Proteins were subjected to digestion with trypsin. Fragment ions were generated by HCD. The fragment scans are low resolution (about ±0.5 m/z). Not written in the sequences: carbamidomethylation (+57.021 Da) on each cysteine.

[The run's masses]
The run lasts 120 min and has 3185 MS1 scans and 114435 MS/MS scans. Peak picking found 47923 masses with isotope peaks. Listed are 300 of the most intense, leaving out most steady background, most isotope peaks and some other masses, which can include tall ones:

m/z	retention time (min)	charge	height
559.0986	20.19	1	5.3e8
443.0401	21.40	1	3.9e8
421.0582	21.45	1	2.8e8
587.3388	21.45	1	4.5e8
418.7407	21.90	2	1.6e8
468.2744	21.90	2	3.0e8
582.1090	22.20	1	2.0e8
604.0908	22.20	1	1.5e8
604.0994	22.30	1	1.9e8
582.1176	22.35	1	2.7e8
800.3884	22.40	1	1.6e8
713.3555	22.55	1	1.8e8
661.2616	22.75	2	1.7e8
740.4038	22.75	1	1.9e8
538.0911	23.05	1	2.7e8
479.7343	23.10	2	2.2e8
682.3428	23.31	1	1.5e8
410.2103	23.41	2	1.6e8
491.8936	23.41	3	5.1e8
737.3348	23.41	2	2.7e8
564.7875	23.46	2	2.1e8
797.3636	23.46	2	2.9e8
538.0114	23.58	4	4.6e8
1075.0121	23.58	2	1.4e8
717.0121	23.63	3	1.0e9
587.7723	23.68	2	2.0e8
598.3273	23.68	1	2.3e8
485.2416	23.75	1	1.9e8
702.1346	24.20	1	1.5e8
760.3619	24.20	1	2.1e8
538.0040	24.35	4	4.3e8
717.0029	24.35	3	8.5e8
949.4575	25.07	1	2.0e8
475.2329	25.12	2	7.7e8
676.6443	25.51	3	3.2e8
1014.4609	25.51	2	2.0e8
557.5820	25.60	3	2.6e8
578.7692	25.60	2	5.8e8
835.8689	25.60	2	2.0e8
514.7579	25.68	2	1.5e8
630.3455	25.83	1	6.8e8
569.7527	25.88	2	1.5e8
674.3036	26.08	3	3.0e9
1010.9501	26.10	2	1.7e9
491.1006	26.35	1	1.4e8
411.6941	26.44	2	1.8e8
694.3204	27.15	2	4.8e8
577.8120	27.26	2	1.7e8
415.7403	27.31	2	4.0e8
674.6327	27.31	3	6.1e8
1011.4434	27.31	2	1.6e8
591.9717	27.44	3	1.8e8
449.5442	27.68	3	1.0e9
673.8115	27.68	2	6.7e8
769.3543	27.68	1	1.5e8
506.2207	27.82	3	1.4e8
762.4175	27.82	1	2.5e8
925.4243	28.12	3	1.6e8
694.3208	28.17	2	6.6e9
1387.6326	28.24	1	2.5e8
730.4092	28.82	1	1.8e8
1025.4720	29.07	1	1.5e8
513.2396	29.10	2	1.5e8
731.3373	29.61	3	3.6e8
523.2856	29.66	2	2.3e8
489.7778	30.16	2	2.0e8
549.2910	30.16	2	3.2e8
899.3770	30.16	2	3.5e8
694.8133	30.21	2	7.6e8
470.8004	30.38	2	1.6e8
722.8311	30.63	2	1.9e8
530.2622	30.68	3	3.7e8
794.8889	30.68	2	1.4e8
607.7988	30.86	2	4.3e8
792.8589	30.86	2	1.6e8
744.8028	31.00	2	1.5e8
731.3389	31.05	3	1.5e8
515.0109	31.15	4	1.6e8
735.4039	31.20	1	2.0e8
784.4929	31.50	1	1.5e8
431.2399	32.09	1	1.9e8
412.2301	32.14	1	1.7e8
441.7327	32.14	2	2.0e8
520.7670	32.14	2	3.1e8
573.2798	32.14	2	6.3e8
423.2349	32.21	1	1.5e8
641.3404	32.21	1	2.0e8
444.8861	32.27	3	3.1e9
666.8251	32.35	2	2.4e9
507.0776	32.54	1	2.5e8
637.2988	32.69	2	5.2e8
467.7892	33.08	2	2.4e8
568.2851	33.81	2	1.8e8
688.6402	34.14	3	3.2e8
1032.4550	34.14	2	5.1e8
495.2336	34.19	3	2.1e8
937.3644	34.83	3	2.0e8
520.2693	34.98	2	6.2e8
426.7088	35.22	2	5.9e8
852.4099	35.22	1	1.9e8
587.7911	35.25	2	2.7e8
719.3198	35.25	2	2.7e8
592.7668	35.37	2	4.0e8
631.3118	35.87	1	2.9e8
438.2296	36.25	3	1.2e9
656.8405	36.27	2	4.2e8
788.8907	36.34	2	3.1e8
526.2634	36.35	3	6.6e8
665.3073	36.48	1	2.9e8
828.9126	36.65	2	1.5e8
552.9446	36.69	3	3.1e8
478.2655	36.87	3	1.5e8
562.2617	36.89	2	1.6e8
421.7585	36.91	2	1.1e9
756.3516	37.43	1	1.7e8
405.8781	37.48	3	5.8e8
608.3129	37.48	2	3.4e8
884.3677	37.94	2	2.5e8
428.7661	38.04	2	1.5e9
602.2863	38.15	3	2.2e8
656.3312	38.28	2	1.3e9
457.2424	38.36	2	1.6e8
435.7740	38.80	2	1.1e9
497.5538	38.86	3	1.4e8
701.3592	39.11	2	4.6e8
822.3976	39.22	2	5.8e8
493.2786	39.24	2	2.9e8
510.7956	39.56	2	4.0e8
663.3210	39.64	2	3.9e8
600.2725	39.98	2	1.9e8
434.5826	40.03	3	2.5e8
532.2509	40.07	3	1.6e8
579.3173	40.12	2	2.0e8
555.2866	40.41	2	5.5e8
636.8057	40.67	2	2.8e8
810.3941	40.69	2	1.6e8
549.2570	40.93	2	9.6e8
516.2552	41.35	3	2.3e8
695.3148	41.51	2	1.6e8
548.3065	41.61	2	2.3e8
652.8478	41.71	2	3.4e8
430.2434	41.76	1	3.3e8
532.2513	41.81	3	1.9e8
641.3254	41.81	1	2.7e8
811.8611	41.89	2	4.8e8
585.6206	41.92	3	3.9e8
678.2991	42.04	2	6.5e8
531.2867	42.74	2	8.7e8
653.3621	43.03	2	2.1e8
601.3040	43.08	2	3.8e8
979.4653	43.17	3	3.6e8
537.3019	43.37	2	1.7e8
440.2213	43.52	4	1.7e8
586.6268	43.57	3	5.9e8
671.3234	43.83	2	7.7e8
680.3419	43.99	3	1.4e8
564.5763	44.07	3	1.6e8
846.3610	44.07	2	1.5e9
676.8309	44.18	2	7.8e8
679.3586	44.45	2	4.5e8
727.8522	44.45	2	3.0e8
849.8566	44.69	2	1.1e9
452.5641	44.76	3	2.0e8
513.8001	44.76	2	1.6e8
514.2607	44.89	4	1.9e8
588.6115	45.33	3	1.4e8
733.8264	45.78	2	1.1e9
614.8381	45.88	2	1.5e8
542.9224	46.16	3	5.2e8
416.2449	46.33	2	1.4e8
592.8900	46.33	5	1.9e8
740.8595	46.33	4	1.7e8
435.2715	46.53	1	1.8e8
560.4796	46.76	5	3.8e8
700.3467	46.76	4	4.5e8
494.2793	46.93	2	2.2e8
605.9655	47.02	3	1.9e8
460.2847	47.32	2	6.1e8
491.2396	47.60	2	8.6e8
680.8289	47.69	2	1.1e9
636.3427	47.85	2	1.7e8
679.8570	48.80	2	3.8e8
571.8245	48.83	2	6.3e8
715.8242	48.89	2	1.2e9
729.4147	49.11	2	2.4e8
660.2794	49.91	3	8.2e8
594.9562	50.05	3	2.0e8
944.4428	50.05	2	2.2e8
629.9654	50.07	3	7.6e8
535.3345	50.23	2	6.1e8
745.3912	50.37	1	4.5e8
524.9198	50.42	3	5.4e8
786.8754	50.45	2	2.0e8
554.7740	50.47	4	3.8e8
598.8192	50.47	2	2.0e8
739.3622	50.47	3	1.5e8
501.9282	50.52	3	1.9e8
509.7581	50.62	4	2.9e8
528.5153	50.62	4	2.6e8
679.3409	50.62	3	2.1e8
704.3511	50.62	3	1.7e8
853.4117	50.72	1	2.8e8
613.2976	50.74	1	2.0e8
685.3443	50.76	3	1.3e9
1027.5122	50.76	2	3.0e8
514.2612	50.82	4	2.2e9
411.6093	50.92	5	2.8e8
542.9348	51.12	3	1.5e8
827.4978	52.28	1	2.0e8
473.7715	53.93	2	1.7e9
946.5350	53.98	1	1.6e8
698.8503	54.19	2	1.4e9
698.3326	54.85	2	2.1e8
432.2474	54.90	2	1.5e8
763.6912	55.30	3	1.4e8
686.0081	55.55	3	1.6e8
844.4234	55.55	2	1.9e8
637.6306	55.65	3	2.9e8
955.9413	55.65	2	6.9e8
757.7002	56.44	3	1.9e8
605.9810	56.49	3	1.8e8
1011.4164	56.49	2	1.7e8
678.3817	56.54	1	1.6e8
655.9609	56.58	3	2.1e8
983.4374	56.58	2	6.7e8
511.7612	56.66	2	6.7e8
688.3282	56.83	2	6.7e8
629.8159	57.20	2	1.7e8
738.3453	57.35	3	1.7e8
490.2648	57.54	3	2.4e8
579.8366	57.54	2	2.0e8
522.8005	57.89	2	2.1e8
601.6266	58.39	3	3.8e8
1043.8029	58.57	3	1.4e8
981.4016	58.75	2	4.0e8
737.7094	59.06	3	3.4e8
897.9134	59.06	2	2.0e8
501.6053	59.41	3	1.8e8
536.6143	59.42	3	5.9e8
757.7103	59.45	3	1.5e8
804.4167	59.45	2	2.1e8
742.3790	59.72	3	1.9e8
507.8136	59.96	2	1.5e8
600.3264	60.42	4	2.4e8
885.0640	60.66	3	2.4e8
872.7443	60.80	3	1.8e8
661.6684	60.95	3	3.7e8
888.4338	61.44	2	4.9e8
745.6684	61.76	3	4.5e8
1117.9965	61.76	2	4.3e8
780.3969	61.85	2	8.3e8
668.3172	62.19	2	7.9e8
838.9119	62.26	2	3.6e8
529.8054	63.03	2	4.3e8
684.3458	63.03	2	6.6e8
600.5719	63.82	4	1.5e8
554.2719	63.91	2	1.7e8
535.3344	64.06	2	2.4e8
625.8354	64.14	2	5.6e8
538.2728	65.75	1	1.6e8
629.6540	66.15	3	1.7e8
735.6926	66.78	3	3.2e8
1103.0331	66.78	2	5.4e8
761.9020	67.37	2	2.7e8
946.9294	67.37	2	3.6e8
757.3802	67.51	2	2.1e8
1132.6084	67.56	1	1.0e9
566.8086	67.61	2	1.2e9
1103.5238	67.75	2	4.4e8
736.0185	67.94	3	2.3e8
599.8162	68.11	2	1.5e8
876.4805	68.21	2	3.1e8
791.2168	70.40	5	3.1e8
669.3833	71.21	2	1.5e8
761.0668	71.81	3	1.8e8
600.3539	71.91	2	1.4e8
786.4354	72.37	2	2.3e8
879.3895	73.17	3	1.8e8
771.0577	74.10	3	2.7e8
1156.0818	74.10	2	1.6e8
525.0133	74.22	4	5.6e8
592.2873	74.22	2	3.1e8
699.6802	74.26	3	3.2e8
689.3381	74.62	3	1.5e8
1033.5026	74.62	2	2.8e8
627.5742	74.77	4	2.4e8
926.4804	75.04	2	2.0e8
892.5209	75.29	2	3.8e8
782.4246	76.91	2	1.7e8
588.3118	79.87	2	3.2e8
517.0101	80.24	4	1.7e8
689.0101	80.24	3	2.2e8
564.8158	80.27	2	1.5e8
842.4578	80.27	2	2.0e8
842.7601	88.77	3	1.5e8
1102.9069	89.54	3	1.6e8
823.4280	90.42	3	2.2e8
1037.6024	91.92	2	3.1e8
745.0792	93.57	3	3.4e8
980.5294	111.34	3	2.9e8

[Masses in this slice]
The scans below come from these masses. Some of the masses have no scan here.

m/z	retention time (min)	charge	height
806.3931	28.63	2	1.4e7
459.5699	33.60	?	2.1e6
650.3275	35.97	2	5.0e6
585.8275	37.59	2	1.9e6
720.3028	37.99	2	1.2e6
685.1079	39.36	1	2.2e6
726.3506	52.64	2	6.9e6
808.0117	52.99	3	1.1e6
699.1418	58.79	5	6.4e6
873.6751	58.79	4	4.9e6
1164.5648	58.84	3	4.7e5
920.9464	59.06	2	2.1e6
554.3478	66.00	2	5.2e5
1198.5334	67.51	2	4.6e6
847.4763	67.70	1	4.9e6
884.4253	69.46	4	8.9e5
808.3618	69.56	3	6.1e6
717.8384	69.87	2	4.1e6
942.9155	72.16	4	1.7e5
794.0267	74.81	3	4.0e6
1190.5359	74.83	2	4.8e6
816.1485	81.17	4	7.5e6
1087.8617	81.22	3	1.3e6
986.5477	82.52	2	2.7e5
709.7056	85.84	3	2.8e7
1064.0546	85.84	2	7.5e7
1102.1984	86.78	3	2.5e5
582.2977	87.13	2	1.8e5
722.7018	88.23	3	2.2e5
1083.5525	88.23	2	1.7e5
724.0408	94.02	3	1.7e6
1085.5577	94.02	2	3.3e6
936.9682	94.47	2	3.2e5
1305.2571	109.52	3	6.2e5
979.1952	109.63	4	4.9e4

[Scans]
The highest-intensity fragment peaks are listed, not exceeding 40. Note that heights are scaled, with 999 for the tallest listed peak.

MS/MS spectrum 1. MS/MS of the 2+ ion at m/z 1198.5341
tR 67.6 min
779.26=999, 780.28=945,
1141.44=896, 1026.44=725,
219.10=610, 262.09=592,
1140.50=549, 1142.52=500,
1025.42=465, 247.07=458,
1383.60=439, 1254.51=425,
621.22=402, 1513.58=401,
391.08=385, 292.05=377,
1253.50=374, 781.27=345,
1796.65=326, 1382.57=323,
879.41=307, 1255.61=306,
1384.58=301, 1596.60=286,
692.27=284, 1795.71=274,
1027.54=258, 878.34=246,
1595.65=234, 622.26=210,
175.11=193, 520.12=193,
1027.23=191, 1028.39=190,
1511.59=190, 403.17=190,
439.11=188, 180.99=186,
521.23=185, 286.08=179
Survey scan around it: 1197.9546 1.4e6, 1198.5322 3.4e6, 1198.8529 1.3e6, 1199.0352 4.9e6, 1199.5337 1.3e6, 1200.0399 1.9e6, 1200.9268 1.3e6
Marked peaks: 175.11 is y1, 262.09 is y2, 391.08 is y3, 520.12 is y4, 621.22 is y5, 692.27 is y6, 779.26 is y7, 878.34 is y8, 1025.42 is y9, 1140.50 is y10, 1253.50 is y11, 1382.57 is y12, 1511.59 is y13, 247.07 is b2, 219.10 is a2, 622.26 is y5 13C
Match: VFYQAEM[Oxidation]EELDFVSATEESR (confidence 99%)

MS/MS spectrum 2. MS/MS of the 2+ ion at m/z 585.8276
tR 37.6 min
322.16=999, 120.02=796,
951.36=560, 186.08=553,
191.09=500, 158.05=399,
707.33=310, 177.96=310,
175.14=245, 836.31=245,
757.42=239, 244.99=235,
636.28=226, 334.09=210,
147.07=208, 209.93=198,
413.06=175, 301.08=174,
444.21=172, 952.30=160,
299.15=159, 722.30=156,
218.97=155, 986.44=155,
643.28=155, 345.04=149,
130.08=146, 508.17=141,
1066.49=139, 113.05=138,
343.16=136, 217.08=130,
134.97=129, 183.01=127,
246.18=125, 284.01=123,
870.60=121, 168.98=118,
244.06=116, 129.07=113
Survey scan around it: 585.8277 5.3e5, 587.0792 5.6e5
Marked peaks: 147.07 is y1, 246.18 is y2, 444.21 is y4, 643.28 is y6, 322.16 is y6 2+, 757.42 is y7, 870.60 is y8, 186.08 is b2, 301.08 is b3, 129.07 is y1-H2O, 130.08 is y1-NH3, 168.98 is b2-NH3, 284.01 is b3-NH3, 158.05 is a2
Match: NADLNAQVVVK (confidence 99%)

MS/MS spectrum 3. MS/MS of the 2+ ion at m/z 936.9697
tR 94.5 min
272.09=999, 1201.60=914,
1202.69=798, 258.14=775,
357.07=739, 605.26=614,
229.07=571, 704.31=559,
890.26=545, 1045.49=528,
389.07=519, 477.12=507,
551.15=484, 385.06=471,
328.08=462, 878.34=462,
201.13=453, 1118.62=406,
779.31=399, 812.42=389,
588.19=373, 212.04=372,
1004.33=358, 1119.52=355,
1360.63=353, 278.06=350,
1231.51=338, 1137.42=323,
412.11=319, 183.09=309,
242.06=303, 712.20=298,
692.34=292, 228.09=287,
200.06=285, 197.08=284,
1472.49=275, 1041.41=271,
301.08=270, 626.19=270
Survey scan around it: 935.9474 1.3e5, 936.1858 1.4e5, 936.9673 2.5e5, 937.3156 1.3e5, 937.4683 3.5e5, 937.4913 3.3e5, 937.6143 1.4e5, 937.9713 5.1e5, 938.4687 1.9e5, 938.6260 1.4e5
Marked peaks: 278.06 is y2, 477.12 is y4, 605.26 is y5, 704.31 is y6, 890.26 is y7, 1004.33 is y8, 1118.62 is y9, 1231.51 is y10, 1360.63 is y11, 272.09 is b2, 385.06 is b3, 357.07 is a3, 1119.52 is y9 13C
Match: [Carbamyl]-LDLQEINNWVQAQMK (confidence 35%) or [Carbamyl]-IDLQEINNWVQAQMK (confidence 35%)
Mass alone cannot separate the I and L versions.

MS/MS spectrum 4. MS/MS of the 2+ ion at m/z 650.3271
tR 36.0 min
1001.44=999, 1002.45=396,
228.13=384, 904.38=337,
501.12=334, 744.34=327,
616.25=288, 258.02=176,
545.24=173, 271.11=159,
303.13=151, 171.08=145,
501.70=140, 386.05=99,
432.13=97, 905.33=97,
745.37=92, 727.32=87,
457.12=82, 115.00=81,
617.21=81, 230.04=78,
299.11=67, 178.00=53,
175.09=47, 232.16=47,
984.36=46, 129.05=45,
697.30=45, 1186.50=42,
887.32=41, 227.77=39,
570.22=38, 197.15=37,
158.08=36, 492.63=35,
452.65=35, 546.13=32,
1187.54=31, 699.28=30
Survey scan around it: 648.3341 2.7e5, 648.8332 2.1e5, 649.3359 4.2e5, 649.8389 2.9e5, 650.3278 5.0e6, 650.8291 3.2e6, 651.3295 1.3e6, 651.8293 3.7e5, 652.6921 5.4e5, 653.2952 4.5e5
Marked peaks: 175.09 is y1, 232.16 is y2, 303.13 is y3, 432.13 is y4, 545.24 is y5, 616.25 is y6, 744.34 is y7, 904.38 is y8, 452.65 is y8 2+, 1001.44 is y9, 501.12 is y9 2+, 1186.50 is y12, 171.08 is b2, 228.13 is b3, 299.11 is b4, 158.08 is y1-NH3, 887.32 is y8-NH3, 984.36 is y9-NH3, 271.11 is a4, 727.32 is y7-NH3 or a8, 546.13 is y5 13C, 617.21 is y6 13C, 745.37 is y7 13C, 905.33 is y8 13C, 1002.45 is y9 13C, 1187.54 is y12 13C
Match: LGGAPCQALEAGR (confidence 99%)

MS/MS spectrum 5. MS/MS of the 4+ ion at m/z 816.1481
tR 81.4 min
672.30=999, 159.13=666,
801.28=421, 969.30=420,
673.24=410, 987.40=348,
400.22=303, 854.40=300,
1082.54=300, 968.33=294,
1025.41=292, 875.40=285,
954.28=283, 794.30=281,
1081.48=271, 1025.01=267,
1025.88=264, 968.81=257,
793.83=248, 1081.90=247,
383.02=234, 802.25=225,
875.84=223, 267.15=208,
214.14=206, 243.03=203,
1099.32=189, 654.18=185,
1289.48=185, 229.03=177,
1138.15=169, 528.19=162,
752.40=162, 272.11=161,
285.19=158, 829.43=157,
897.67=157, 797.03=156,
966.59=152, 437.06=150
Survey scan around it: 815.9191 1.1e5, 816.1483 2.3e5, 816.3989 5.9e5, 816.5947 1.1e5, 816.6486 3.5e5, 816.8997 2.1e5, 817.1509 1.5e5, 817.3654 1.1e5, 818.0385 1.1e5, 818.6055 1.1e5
Marked peaks: 400.22 is y3, 528.19 is y5, 672.30 is y7, 801.28 is y8, 987.40 is y9, 437.06 is b4, 854.40 is b7, 794.30 is b14 2+, 875.40 is b15 2+, 968.33 is b16 2+, 1025.41 is b17 2+, 1081.48 is b18 2+, 1138.15 is b19 2+, 285.19 is y2-H2O, 1082.54 is y10-H2O, 829.43 is y14-H2O 2+, 272.11 is a3, 159.13 is W immonium, 673.24 is y7 13C, 802.25 is y8 13C
Match: AEVHWCAPSSPVHQYWLLLWEGSGAPQR (confidence 90%)

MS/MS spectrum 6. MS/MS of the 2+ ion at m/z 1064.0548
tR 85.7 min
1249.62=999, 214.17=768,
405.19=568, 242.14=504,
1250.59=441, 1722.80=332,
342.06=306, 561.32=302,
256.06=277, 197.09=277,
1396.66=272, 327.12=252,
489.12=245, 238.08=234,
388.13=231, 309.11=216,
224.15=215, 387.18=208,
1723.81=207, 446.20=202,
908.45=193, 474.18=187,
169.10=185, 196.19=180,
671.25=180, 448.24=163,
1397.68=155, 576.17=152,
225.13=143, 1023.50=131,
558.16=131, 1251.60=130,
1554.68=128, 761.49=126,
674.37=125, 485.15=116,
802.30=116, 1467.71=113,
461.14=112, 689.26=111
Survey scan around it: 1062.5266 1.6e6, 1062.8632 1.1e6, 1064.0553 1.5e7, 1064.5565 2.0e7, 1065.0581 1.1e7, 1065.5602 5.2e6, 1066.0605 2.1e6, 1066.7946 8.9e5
Marked peaks: 448.24 is y4, 561.32 is y5, 674.37 is y6, 761.49 is y7, 908.45 is y8, 1023.50 is y9, 1249.62 is y11, 1396.66 is y12, 1467.71 is y13, 1554.68 is y14, 1722.80 is y16, 242.14 is b2, 405.19 is b3, 224.15 is b2-H2O, 387.18 is b3-H2O, 388.13 is b3-NH3, 485.15 is b4-NH3, 214.17 is a2, 474.18 is a4, 1250.59 is y11 13C, 1397.68 is y12 13C, 1723.81 is y16 13C
Match: QLYPASAFPEDFSILTTVK (confidence 99%)

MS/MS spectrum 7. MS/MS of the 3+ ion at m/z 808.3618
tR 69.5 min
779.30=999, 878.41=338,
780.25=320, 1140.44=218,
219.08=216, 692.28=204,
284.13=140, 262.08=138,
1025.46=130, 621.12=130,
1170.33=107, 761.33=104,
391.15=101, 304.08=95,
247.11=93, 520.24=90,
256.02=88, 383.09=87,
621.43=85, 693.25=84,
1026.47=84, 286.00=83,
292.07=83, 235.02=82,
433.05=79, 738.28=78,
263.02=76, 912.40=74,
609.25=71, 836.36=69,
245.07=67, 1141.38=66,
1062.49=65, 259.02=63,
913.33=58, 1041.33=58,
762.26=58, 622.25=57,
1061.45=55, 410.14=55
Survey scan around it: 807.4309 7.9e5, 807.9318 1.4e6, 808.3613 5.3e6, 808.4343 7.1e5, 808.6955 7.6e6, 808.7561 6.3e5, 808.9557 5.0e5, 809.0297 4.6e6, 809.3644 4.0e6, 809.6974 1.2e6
Marked peaks: none made
Match: no confident match

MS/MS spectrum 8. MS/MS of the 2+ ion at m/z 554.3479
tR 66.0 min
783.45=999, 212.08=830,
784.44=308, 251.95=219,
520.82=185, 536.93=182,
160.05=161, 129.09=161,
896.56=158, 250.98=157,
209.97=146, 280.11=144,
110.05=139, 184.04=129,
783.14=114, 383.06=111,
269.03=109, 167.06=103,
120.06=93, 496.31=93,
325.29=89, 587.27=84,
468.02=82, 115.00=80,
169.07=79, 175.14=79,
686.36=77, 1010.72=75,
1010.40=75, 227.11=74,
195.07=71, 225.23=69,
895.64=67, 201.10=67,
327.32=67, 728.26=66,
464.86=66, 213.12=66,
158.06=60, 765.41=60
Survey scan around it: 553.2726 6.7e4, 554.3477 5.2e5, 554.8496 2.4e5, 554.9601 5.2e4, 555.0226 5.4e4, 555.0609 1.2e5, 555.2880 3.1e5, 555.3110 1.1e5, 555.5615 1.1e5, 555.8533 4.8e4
Marked peaks: 175.14 is y1, 587.27 is y5, 686.36 is y6, 783.45 is y7, 896.56 is y8, 1010.72 is y9, 212.08 is b2, 325.29 is b3, 158.06 is y1-NH3, 765.41 is y7-H2O, 195.07 is b2-NH3, 184.04 is a2, 784.44 is y7 13C
Match: PNLPVSVILR (confidence 99%)

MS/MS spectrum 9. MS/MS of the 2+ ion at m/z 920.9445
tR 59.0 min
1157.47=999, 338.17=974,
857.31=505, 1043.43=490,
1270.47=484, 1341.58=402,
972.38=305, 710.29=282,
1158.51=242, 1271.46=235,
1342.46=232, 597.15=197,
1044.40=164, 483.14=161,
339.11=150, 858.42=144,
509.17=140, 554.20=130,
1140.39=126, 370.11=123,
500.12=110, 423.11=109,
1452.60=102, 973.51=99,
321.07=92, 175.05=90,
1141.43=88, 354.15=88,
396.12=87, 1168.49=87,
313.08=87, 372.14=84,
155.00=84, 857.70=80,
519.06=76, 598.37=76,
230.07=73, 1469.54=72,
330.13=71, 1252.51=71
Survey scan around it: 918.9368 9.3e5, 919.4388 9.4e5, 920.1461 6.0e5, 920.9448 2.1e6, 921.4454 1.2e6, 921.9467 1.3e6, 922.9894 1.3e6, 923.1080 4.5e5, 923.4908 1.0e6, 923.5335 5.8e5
Marked peaks: 175.05 is y1, 338.17 is y2, 597.15 is y5, 710.29 is y6, 857.31 is y7, 972.38 is y8, 1043.43 is y9, 1157.47 is y10, 1270.47 is y11, 1341.58 is y12, 1469.54 is y13, 372.14 is b4, 500.12 is b5, 321.07 is y2-NH3, 1140.39 is y10-NH3, 1252.51 is y11-H2O, 1452.60 is y13-NH3, 354.15 is b4-H2O, 483.14 is b5-NH3, 554.20 is b6-NH3, 230.07 is a3, 973.51 is y8 13C, 1044.40 is y9 13C, 1141.43 is y10-NH3 13C, 1158.51 is y10 13C, 1271.46 is y11 13C, 1342.46 is y12 13C
Match: LGSNQALNADFLGSDYR (confidence 99%)

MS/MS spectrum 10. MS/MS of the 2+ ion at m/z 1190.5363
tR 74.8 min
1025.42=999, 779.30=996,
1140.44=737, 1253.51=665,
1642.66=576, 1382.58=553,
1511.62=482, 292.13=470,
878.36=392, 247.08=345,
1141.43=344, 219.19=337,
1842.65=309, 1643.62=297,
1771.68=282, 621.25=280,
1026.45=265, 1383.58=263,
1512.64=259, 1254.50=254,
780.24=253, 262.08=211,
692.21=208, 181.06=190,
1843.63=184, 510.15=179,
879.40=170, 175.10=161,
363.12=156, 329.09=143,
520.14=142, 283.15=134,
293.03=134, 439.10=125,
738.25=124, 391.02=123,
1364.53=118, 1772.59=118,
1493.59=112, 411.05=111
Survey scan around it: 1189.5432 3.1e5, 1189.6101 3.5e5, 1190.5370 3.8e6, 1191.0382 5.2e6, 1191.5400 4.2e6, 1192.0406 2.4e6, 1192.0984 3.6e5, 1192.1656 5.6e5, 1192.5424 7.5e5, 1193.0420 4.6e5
Compared with scan 1, this peptide measures about 16.00 Da lighter. Shared peaks include scan 1's y6, y7, y8, y9, y10, y11, y12 and y13.
Marked peaks: 175.10 is y1, 262.08 is y2, 391.02 is y3, 520.14 is y4, 621.25 is y5, 692.21 is y6, 779.30 is y7, 878.36 is y8, 1025.42 is y9, 1140.44 is y10, 1253.51 is y11, 1382.58 is y12, 1511.62 is y13, 1642.66 is y14, 1771.68 is y15, 1842.65 is y16, 247.08 is b2, 738.25 is b6, 1364.53 is y12-H2O, 1493.59 is y13-H2O, 219.19 is a2, 510.15 is a4, 780.24 is y7 13C, 879.40 is y8 13C, 1026.45 is y9 13C, 1141.43 is y10 13C, 1254.50 is y11 13C, 1383.58 is y12 13C, 1512.64 is y13 13C, 1643.62 is y14 13C, 1772.59 is y15 13C, 1843.63 is y16 13C
Match: VFYQAEMEELDFVSATEESR (confidence 99%)

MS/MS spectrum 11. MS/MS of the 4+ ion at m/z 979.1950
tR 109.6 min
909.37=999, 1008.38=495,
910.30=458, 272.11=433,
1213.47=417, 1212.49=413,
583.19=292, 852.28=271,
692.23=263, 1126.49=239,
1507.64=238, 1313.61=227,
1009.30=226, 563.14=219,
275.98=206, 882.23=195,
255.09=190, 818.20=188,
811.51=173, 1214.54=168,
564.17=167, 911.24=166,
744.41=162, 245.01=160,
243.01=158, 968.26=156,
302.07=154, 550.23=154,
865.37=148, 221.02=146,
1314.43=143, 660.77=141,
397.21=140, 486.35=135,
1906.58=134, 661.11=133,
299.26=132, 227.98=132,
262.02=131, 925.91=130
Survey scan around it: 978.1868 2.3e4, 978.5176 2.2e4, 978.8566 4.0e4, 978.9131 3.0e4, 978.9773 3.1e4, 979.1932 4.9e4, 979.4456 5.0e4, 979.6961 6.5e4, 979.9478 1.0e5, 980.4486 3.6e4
Marked peaks: 272.11 is y2, 563.14 is y4, 692.23 is y5, 852.28 is y6, 909.37 is y7, 1008.38 is y8, 1212.49 is y10, 1313.61 is y11, 1906.58 is y16, 583.19 is b6, 882.23 is b9, 255.09 is y2-NH3, 1507.64 is y25-H2O 2+, 1213.47 is b12-NH3, 1126.49 is b20 2+ or b11-NH3, 910.30 is y7 13C, 1009.30 is y8 13C, 1214.54 is b12-NH3 13C, 1314.43 is y11 13C
Match: GEPDSPGELNFSYLFQLLEDEGYTGFVGCEYQPR (confidence 90%)

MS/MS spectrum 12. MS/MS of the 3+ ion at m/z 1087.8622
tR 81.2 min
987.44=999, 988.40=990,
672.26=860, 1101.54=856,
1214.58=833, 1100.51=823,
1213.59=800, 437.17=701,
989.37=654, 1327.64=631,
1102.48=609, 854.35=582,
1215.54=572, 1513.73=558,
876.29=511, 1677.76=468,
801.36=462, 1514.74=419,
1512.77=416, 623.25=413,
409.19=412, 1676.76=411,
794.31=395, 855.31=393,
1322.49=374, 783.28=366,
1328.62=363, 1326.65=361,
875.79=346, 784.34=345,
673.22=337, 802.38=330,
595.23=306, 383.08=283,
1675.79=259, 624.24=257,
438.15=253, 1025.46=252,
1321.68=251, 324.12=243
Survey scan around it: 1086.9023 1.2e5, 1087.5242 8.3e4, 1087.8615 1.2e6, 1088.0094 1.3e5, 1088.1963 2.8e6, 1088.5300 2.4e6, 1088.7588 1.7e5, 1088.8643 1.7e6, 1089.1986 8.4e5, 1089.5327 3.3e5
Same neutral mass as scan 5, at another charge and at about the same time. Shared peaks include scan 5's b4, b7, b14 2+, b15 2+, b17 2+, y7, y8 and y9.
Marked peaks: 672.26 is y7, 801.36 is y8, 987.44 is y9, 1100.51 is y10, 1213.59 is y11, 1326.65 is y12, 1512.77 is y13, 1675.79 is y14, 437.17 is b4, 623.25 is b5, 783.28 is b6, 854.35 is b7, 1321.68 is b12, 794.31 is b14 2+, 875.79 is b15 2+, 1025.46 is b17 2+, 383.08 is y3-NH3 or b6-H2O 2+, 438.15 is b4 13C, 673.22 is y7 13C, 855.31 is b7 13C
Match: AEVHWCAPSSPVHQYWLLLWEGSGAPQR (confidence 90%)

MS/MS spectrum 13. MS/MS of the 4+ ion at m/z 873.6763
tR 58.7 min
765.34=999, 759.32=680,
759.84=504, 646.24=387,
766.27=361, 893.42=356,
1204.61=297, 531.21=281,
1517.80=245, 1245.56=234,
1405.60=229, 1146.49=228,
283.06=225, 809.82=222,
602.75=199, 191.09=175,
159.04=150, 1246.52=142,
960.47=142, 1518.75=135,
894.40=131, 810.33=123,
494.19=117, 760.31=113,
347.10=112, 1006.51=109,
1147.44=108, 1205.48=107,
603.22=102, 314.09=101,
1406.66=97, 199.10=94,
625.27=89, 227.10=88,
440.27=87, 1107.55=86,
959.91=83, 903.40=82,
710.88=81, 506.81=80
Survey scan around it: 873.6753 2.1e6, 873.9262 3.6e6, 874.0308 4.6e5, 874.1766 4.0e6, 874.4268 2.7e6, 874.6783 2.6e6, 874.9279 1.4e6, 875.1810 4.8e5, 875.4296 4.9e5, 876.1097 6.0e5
Marked peaks: 531.21 is y5, 765.34 is y7, 893.42 is y8, 1006.51 is y9, 1107.55 is y10, 1204.61 is y11, 646.24 is y12 2+, 710.88 is y13 2+, 1517.80 is y14, 759.32 is y14 2+, 809.82 is y15 2+, 903.40 is y16 2+, 959.91 is y17 2+, 347.10 is b3, 494.19 is b4, 1146.49 is b10, 1245.56 is b11, 1405.60 is b12, 191.09 is a2, 159.04 is W immonium, 766.27 is y7 13C, 894.40 is y8 13C, 1147.44 is b10 13C, 1205.48 is y11 13C, 1246.52 is b11 13C, 1406.66 is b12 13C, 1518.75 is y14 13C
Match: AFQFVETHGEVCPANWTPESPTIKPHPTASR (confidence 99%)

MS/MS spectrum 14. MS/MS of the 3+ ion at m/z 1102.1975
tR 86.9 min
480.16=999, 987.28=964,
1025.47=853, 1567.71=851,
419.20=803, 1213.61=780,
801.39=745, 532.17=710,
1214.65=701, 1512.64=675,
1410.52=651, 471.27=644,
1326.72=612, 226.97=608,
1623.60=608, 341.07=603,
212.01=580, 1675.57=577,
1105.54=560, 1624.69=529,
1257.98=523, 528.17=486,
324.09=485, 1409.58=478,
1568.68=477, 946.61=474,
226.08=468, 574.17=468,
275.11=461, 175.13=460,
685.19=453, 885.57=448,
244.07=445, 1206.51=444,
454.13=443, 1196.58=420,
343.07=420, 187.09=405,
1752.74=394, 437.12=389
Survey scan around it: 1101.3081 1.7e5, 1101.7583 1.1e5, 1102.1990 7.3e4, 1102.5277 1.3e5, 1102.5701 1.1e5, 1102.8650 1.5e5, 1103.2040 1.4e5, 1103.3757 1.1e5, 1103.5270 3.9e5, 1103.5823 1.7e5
Marked peaks: 175.13 is y1, 471.27 is y4, 528.17 is y5, 801.39 is y8, 987.28 is y9, 1213.61 is y11, 1326.72 is y12, 1512.64 is y13, 1675.57 is y14, 244.07 is b2, 343.07 is b3, 480.16 is b4, 1214.65 is y11 13C
Match: [Carbamyl]-AEVHWCAPSSPVHQYWLLLWEGSGAPQR (confidence 40%)

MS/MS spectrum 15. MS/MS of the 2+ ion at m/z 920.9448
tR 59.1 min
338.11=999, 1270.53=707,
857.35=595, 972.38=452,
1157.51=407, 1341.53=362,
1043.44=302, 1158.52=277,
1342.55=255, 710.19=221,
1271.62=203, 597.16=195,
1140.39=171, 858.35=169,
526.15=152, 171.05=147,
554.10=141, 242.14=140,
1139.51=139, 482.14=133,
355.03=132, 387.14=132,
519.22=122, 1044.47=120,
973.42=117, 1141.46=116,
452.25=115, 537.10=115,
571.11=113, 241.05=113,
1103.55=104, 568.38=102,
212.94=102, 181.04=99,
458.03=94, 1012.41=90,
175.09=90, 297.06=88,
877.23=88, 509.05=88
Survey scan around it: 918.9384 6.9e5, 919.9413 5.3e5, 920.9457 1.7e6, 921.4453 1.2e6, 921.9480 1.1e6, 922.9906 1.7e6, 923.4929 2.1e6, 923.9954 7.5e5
The same precursor as scan 9 and at about the same time. The peaks in common include that scan's y5, y6, y7, y8, y9, y10, y11 and y12.
Marked peaks: 175.09 is y1, 338.11 is y2, 597.16 is y5, 710.19 is y6, 857.35 is y7, 972.38 is y8, 1043.44 is y9, 1157.51 is y10, 1270.53 is y11, 1341.53 is y12, 171.05 is b2, 571.11 is b6, 1139.51 is y10-H2O, 1140.39 is y10-NH3, 241.05 is b3-NH3, 355.03 is b4-NH3, 482.14 is b5-H2O, 554.10 is b6-NH3, 858.35 is y7 13C, 973.42 is y8 13C, 1044.47 is y9 13C, 1141.46 is y10-NH3 13C, 1158.52 is y10 13C, 1271.62 is y11 13C, 1342.55 is y12 13C
Match: LGSNQALNADFLGSDYR (confidence 99%)

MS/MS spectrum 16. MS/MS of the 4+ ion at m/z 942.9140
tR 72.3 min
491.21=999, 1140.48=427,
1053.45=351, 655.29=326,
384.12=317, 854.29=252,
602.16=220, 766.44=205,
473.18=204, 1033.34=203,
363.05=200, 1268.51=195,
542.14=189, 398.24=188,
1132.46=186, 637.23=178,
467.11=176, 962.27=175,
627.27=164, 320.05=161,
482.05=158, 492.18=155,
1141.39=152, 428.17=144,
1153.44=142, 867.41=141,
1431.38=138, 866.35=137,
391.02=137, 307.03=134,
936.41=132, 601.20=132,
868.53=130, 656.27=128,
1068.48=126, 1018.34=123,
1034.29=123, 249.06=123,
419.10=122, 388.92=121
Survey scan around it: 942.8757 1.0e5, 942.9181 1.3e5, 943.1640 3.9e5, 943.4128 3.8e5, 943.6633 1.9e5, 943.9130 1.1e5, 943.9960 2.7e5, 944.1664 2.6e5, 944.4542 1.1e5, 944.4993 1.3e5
Marked peaks: 307.03 is y2, 491.21 is y4, 766.44 is y6, 867.41 is y7, 1053.45 is y9, 1140.48 is y10, 1268.51 is y11, 384.12 is b4, 542.14 is b6, 655.29 is b7, 962.27 is b9, 1033.34 is b10, 1132.46 is b11, 854.29 is b16 2+, 473.18 is y4-H2O, 601.20 is y5-H2O, 602.16 is y5-NH3, 467.11 is b5-H2O, 637.23 is b7-H2O, 627.27 is a7, 492.18 is y4 13C, 656.27 is b7 13C, 1034.29 is b10 13C, 1141.39 is y10 13C
Match: PSAQTGICM[Oxidation]AVEGDNCVFDGVIYQSGETFQPSCK (confidence 90%)

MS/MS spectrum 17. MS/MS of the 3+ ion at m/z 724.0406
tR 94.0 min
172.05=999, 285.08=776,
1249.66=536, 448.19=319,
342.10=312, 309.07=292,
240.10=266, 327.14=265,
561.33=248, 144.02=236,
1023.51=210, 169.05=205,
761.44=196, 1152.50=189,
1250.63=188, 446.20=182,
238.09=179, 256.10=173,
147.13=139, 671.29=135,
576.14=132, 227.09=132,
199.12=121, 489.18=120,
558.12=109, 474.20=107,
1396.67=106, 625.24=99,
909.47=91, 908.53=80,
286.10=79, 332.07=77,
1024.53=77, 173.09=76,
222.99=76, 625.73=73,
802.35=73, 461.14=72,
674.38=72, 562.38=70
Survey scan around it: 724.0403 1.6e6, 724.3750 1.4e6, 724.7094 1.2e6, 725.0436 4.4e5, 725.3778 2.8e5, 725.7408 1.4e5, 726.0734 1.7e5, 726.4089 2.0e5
Compared with scan 6, this peptide measures about 43.00 Da heavier. The peaks in common include scan 6's y5, y6, y7, y8, y9, y11 and y12. Moved by the same mass: that scan's b2 to 285.08.
Marked peaks: 147.13 is y1, 561.33 is y5, 674.38 is y6, 761.44 is y7, 908.53 is y8, 1023.51 is y9, 1152.50 is y10, 1249.66 is y11, 625.24 is y11 2+, 1396.67 is y12, 172.05 is b1, 285.08 is b2, 461.14 is b8 2+, 144.02 is a1, 448.19 is y4 or b3, 562.38 is y5 13C, 1024.53 is y9 13C, 1250.63 is y11 13C
Match: [Carbamyl]-QLYPASAFPEDFSILTTVK (confidence 90%)

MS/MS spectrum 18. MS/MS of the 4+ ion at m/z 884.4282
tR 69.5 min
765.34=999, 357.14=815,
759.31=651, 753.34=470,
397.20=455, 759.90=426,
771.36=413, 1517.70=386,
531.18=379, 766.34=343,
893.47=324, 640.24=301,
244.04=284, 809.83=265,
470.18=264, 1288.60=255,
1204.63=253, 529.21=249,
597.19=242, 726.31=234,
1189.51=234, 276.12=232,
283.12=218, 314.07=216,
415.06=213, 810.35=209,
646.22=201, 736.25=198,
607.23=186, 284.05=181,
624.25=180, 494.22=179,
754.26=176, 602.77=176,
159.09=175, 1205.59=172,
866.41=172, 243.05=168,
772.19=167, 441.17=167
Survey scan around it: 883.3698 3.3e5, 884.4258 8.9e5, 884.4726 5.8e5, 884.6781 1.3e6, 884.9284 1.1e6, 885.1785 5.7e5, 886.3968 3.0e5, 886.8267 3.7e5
Marked peaks: none made
Match: unassigned

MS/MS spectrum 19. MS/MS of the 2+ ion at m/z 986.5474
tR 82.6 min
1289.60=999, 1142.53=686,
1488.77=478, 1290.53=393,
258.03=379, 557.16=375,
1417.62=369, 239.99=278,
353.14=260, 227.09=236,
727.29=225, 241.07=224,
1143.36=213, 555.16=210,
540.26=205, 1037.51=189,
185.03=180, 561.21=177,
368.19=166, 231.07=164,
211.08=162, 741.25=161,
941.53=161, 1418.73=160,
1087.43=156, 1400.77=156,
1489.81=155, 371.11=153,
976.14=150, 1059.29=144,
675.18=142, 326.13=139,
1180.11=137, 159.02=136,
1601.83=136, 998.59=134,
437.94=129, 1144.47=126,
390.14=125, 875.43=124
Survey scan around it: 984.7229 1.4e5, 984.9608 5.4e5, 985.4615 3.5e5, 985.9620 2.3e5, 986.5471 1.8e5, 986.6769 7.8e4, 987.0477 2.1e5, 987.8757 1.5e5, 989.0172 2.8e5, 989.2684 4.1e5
Marked peaks: 557.16 is y5, 727.29 is y7, 941.53 is y9, 998.59 is y10, 1142.53 is y12, 1289.60 is y13, 1417.62 is y14, 1488.77 is y15, 1601.83 is y16, 258.03 is b2, 371.11 is b3, 555.16 is b5, 540.26 is y5-NH3, 239.99 is b2-H2O, 353.14 is b3-H2O, 1143.36 is y12 13C, 1290.53 is y13 13C, 1418.73 is y14 13C, 1489.81 is y15 13C
Match: EQLLAQFGSGTLGLPALTR (confidence 99%)

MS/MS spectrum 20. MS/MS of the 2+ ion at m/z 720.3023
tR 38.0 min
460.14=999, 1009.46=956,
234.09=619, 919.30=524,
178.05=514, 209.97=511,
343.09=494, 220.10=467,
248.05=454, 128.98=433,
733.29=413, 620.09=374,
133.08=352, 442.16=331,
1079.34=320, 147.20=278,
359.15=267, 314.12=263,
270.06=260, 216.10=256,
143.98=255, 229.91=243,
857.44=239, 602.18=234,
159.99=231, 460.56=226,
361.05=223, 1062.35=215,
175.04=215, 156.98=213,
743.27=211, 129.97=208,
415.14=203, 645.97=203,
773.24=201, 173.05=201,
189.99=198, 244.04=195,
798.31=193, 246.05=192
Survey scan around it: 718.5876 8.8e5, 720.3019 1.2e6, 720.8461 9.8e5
Marked peaks: 147.20 is y1, 234.09 is y2, 460.14 is y4, 620.09 is y5, 733.29 is y6, 919.30 is y8, 1079.34 is y9, 248.05 is b2, 361.05 is b3, 128.98 is y1-H2O, 216.10 is y2-H2O, 442.16 is y4-H2O, 602.18 is y5-H2O, 1062.35 is y9-NH3, 229.91 is b2-H2O, 343.09 is b3-H2O, 133.08 is a1, 220.10 is a2
Match: CSLCGELCPESK (confidence 99%)

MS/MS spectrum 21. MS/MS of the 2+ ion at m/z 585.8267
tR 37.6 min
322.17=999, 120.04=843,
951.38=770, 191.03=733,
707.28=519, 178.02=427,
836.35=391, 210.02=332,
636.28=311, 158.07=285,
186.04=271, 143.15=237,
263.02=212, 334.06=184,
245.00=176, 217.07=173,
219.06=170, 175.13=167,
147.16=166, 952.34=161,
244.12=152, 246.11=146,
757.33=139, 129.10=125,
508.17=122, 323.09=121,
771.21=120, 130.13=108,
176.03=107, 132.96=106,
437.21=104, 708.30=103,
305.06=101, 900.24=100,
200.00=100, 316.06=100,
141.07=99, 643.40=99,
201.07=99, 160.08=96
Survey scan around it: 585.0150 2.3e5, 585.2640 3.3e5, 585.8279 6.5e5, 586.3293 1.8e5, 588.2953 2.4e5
Same precursor as scan 2 and at about the same time. The peaks in common include scan 2's b2, y1, y6, y6 2+ and y7.
Marked peaks: 147.16 is y1, 643.40 is y6, 322.17 is y6 2+, 757.33 is y7, 186.04 is b2, 129.10 is y1-H2O, 158.07 is a2
Match: NADLNAQVVVK (confidence 99%)

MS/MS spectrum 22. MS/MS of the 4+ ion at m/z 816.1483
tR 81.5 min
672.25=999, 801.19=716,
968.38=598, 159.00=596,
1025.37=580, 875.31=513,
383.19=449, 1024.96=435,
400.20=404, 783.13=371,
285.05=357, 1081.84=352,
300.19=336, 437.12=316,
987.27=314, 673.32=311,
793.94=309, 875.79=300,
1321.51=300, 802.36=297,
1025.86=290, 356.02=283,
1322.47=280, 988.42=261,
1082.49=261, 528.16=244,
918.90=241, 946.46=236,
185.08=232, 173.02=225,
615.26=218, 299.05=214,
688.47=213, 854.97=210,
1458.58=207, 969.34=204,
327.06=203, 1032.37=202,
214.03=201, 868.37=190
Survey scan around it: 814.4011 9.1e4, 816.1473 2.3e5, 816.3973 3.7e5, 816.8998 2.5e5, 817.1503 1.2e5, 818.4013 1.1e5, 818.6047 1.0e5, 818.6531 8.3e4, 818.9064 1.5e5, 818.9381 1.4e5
Same neutral mass as scan 12, at another charge and at about the same time. Recurring here: that scan's b6, b12, b14 2+, b15 2+, b17 2+, y7, y8 and y9.
Marked peaks: 400.20 is y3, 528.16 is y5, 615.26 is y6, 672.25 is y7, 801.19 is y8, 987.27 is y9, 300.19 is b3, 437.12 is b4, 783.13 is b6, 1321.51 is b12, 1458.58 is b13, 793.94 is b14 2+, 875.31 is b15 2+, 968.38 is b16 2+, 1025.37 is b17 2+, 1081.84 is b18 2+, 285.05 is y2-H2O, 1082.49 is y10-H2O, 173.02 is a2, 159.00 is W immonium, 673.32 is y7 13C, 802.36 is y8 13C, 1322.47 is b12 13C
Match: AEVHWCAPSSPVHQYWLLLWEGSGAPQR (confidence 99%)

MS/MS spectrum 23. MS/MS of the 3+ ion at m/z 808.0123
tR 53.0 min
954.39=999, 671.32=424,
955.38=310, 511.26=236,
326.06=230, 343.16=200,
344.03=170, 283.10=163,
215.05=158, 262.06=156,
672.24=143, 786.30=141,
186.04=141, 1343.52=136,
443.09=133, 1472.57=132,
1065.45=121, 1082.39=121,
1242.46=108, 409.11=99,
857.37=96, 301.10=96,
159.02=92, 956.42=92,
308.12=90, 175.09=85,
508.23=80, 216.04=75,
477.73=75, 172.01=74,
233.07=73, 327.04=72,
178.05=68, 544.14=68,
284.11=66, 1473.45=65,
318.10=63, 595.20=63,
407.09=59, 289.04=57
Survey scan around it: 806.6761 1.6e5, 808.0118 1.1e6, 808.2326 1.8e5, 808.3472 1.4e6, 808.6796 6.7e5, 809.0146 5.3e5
Marked peaks: 175.09 is y1, 343.16 is y3, 172.01 is y3 2+, 511.26 is y5, 671.32 is y6, 786.30 is y7, 857.37 is y8, 954.39 is y9, 477.73 is y9 2+, 1082.39 is y10, 1242.46 is y11, 1343.52 is y12, 1472.57 is y13, 159.02 is b1, 216.04 is b2, 443.09 is b4, 544.14 is b5, 1065.45 is y10-NH3, 326.06 is b3-H2O, 955.38 is y9 13C, 1473.45 is y13 13C
Match: [Carbamyl]-DGQVTCFVETCQPADCPAPAR (confidence 85%)

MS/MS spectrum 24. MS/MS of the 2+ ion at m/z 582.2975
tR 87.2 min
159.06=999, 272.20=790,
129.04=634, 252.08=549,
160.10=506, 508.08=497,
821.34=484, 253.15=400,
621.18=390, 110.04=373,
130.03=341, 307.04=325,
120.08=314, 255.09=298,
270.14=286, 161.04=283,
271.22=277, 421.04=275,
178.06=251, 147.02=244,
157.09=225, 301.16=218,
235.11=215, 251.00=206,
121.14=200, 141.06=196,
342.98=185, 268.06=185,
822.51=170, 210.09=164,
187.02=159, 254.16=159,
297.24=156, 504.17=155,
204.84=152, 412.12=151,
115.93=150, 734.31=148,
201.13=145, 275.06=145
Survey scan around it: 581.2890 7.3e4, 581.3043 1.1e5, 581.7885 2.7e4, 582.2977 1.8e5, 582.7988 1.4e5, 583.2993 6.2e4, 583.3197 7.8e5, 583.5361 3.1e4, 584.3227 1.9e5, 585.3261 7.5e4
Marked peaks: none made
Match: unassigned

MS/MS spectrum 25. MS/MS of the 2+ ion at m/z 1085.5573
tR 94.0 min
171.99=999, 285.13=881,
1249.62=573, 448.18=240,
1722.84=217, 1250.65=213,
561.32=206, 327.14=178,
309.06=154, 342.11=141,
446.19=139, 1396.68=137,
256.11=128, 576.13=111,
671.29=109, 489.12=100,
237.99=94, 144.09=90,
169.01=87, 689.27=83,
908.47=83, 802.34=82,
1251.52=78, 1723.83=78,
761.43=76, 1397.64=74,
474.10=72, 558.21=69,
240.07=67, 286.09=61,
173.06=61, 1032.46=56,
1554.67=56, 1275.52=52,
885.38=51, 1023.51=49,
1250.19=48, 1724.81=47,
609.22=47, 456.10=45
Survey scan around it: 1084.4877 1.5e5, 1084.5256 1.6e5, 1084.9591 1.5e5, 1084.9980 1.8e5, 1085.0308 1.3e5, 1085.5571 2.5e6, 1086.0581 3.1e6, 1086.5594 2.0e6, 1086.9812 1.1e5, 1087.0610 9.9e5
Same neutral mass as scan 17, in a different charge state and at about the same time. The peaks in common include scan 17's b1, b2, y5, y7, y8, y9, y11 and y12.
Marked peaks: 561.32 is y5, 761.43 is y7, 908.47 is y8, 1023.51 is y9, 1249.62 is y11, 1396.68 is y12, 1554.67 is y14, 171.99 is b1, 285.13 is b2, 144.09 is a1, 448.18 is b3 or y4, 1722.84 is y16 or b15, 1397.64 is y12 13C
Match: [Carbamyl]-QLYPASAFPEDFSILTTVK (confidence 90%)

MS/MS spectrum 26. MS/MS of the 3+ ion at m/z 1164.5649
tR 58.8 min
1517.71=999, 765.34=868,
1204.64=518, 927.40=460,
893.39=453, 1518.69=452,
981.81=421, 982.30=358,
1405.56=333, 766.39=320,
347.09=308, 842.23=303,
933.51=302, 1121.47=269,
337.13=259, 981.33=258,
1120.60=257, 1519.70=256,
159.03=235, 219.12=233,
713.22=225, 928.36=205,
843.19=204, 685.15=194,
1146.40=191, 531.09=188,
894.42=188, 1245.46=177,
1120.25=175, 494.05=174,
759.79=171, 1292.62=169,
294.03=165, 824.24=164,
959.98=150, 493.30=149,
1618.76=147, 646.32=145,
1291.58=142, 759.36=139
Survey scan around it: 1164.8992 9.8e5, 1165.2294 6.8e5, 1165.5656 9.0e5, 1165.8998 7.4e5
The same neutral mass as scan 13, at another charge and at about the same time. The peaks in common include scan 13's y5, y7, y8, y11, y12 2+, y14, y14 2+ and y17 2+.
Marked peaks: 531.09 is y5, 765.34 is y7, 893.39 is y8, 1204.64 is y11, 1291.58 is y12, 646.32 is y12 2+, 1517.71 is y14, 759.36 is y14 2+, 1618.76 is y15, 959.98 is y17 2+, 219.12 is b2, 347.09 is b3, 494.05 is b4, 1146.40 is b10, 1245.46 is b11, 1405.56 is b12, 159.03 is W immonium, 766.39 is y7 13C, 894.42 is y8 13C, 1518.69 is y14 13C
Match: AFQFVETHGEVCPANWTPESPTIKPHPTASR (confidence 90%)

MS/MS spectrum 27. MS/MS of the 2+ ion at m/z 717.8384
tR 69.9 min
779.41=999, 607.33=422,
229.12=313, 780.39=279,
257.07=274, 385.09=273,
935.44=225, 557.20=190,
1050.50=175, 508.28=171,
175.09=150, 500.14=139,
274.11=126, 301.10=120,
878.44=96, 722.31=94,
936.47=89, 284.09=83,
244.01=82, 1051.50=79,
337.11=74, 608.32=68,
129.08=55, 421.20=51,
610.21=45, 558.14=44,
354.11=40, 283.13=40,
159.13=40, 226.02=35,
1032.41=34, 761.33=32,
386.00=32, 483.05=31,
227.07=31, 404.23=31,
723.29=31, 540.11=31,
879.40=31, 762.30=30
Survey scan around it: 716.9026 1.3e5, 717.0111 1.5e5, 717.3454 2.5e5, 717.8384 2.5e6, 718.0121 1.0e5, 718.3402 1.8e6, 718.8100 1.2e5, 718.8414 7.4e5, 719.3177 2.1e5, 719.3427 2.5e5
Marked peaks: 175.09 is y1, 421.20 is y3, 508.28 is y4, 607.33 is y5, 722.31 is y6, 779.41 is y7, 878.44 is y8, 935.44 is y9, 1050.50 is y10, 385.09 is b3, 500.14 is b4, 557.20 is b5, 404.23 is y3-NH3, 761.33 is y7-H2O, 1032.41 is y10-H2O, 483.05 is b4-NH3, 540.11 is b5-NH3, 257.07 is y2-NH3 or b2-NH3, 274.11 is b2 or y2, 386.00 is b3 13C, 558.14 is b5 13C, 608.32 is y5 13C, 723.29 is y6 13C, 780.39 is y7 13C, 879.40 is y8 13C, 936.47 is y9 13C, 1051.50 is y10 13C
Match: CLQ[Ammonia-loss]DGVGDVSFVR (confidence 40%)

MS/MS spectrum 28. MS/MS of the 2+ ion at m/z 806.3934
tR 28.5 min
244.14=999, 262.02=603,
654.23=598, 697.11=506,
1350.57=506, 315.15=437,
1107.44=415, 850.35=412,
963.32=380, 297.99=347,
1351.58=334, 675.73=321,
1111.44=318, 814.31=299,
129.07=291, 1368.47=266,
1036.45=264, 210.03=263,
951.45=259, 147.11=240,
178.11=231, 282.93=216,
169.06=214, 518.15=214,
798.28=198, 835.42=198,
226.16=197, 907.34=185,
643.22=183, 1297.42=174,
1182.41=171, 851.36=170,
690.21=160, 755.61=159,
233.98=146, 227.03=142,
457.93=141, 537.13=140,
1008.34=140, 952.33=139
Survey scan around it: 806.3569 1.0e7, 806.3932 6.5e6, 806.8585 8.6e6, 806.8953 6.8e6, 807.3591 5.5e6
Marked peaks: 147.11 is y1, 690.21 is y6, 850.35 is y7, 963.32 is y8, 1368.47 is y11, 244.14 is b2, 129.07 is y1-H2O, 226.16 is b2-H2O, 951.45 is a8, 518.15 is y4 or b4-H2O, 798.28 is parent-NH3 2+, 851.36 is y7 13C
Match: KDYELLCGDNTRK (confidence 99%)

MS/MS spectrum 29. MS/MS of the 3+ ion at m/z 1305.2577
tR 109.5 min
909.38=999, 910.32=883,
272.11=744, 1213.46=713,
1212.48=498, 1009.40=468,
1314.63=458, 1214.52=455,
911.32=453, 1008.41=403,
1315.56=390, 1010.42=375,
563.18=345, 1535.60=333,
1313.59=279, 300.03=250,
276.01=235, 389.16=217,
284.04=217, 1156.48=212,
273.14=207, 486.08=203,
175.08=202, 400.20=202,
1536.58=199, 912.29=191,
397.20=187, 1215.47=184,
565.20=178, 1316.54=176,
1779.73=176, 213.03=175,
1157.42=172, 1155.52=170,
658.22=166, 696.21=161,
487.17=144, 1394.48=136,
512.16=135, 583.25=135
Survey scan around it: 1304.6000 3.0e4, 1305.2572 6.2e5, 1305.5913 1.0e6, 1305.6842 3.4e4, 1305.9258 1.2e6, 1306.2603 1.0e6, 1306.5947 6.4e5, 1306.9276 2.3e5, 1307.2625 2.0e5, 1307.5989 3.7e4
The same neutral mass as scan 11, in a different charge state and at about the same time. Recurring here: that scan's b6, y2, y4, y7, y8, y10 and y11.
Marked peaks: 175.08 is y1, 272.11 is y2, 400.20 is y3, 563.18 is y4, 909.38 is y7, 1008.41 is y8, 1155.52 is y9, 1212.48 is y10, 1313.59 is y11, 284.04 is b3, 486.08 is b5, 583.25 is b6, 565.20 is b6-H2O, 1213.46 is b12-NH3, 1214.52 is b12-NH3 13C
Match: GEPDSPGELNFSYLFQLLEDEGYTGFVGCEYQPR (confidence 90%)

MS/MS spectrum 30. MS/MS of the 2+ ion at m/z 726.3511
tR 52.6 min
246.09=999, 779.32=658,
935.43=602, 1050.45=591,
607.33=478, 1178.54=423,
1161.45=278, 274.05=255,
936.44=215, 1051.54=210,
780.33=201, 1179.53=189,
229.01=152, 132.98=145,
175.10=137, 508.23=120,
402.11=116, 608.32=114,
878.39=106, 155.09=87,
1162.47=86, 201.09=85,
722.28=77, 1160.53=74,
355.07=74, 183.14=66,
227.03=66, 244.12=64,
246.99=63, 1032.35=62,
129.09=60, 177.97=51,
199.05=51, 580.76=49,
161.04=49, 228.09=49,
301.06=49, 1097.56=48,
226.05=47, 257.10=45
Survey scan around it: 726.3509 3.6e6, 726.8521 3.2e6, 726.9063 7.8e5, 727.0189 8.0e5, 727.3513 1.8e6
Marked peaks: 175.10 is y1, 508.23 is y4, 607.33 is y5, 722.28 is y6, 779.32 is y7, 878.39 is y8, 935.43 is y9, 1050.45 is y10, 1178.54 is y11, 402.11 is b3, 257.10 is y2-NH3, 1032.35 is y10-H2O, 580.76 is y11-H2O 2+, 132.98 is a1, 246.09 is a2, 274.05 is b2 or y2, 1161.45 is b11-NH3 or y11-NH3, 608.32 is y5 13C, 780.33 is y7 13C, 936.44 is y9 13C, 1051.54 is y10 13C, 1179.53 is y11 13C
Match: CLQDGVGDVSFVR (confidence 99%)

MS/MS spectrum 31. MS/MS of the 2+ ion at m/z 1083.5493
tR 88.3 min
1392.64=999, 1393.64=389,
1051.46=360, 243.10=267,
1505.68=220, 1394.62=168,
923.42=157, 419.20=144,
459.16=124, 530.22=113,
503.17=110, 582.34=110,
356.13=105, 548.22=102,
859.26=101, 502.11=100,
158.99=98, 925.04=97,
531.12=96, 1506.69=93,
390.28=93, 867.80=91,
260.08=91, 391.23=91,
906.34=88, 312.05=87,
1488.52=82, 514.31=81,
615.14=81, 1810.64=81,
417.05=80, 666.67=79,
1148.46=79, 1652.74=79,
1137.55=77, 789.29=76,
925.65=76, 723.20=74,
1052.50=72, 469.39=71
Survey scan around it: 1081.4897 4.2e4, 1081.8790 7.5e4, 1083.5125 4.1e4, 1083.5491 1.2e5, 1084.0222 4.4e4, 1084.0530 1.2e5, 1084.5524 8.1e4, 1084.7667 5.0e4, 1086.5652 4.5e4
Marked peaks: 923.42 is y7, 1051.46 is y9, 1392.64 is y12, 1505.68 is y13, 1652.74 is y14, 1810.64 is y16, 243.10 is b2, 356.13 is b3, 514.31 is b5, 502.11 is y4-NH3, 1148.46 is y10-H2O, 906.34 is y7-NH3 or y16 2+, 1052.50 is y9 13C, 1393.64 is y12 13C, 1506.69 is y13 13C
Match: LEIASFLPEDAGQYLCLAR (confidence 90%)

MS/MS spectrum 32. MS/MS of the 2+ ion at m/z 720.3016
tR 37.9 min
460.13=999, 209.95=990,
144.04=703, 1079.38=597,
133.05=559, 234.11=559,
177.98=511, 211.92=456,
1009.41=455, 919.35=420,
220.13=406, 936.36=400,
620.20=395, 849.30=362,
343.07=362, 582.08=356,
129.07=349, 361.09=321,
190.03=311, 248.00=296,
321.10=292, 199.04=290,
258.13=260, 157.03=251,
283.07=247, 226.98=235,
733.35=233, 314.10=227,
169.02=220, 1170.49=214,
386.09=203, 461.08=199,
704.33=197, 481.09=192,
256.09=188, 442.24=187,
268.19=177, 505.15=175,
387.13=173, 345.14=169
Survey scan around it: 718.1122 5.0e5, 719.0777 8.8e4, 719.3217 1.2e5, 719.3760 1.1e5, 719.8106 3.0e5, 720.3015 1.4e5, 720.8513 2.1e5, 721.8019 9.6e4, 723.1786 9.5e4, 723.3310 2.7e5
The same precursor as scan 20 and at about the same time. Shared peaks include scan 20's b2, b3, y2, y4, y5, y6, y8 and y9.
Marked peaks: 234.11 is y2, 460.13 is y4, 620.20 is y5, 733.35 is y6, 919.35 is y8, 1079.38 is y9, 248.00 is b2, 361.09 is b3, 129.07 is y1-H2O, 345.14 is y3-H2O, 442.24 is y4-H2O, 343.07 is b3-H2O, 133.05 is a1, 220.13 is a2, 461.08 is y4 13C
Match: CSLCGELCPESK (confidence 99%)

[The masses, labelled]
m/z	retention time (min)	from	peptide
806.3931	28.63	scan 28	KDYELLCGDNTRK
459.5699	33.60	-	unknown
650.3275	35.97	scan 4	LGGAPCQALEAGR
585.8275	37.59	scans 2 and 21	NADLNAQVVVK
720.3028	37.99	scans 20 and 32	CSLCGELCPESK
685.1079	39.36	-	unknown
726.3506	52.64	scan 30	CLQDGVGDVSFVR
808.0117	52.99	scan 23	[Carbamyl]-DGQVTCFVETCQPADCPAPAR
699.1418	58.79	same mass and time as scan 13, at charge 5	AFQFVETHGEVCPANWTPESPTIKPHPTASR
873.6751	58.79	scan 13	AFQFVETHGEVCPANWTPESPTIKPHPTASR
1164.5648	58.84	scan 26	AFQFVETHGEVCPANWTPESPTIKPHPTASR
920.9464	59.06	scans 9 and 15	LGSNQALNADFLGSDYR
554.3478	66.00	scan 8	PNLPVSVILR
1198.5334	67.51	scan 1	VFYQAEM[Oxidation]EELDFVSATEESR
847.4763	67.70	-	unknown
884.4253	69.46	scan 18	unknown
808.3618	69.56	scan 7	unknown
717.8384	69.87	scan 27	CLQ[Ammonia-loss]DGVGDVSFVR (only a guess)
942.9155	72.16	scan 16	PSAQTGICM[Oxidation]AVEGDNCVFDGVIYQSGETFQPSCK
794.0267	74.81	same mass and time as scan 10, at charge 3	VFYQAEMEELDFVSATEESR
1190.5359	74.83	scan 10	VFYQAEMEELDFVSATEESR
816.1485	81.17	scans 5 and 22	AEVHWCAPSSPVHQYWLLLWEGSGAPQR
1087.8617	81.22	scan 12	AEVHWCAPSSPVHQYWLLLWEGSGAPQR
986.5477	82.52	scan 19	EQLLAQFGSGTLGLPALTR
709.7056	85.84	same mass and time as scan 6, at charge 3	QLYPASAFPEDFSILTTVK
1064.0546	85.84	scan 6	QLYPASAFPEDFSILTTVK
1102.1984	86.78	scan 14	[Carbamyl]-AEVHWCAPSSPVHQYWLLLWEGSGAPQR (only a guess)
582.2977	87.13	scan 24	unknown
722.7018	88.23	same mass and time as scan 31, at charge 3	LEIASFLPEDAGQYLCLAR
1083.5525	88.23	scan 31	LEIASFLPEDAGQYLCLAR
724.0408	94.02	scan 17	[Carbamyl]-QLYPASAFPEDFSILTTVK
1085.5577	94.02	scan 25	[Carbamyl]-QLYPASAFPEDFSILTTVK
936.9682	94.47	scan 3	[Carbamyl]-LDLQEINNWVQAQMK (only a guess)
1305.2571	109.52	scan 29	GEPDSPGELNFSYLFQLLEDEGYTGFVGCEYQPR
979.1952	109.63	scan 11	GEPDSPGELNFSYLFQLLEDEGYTGFVGCEYQPR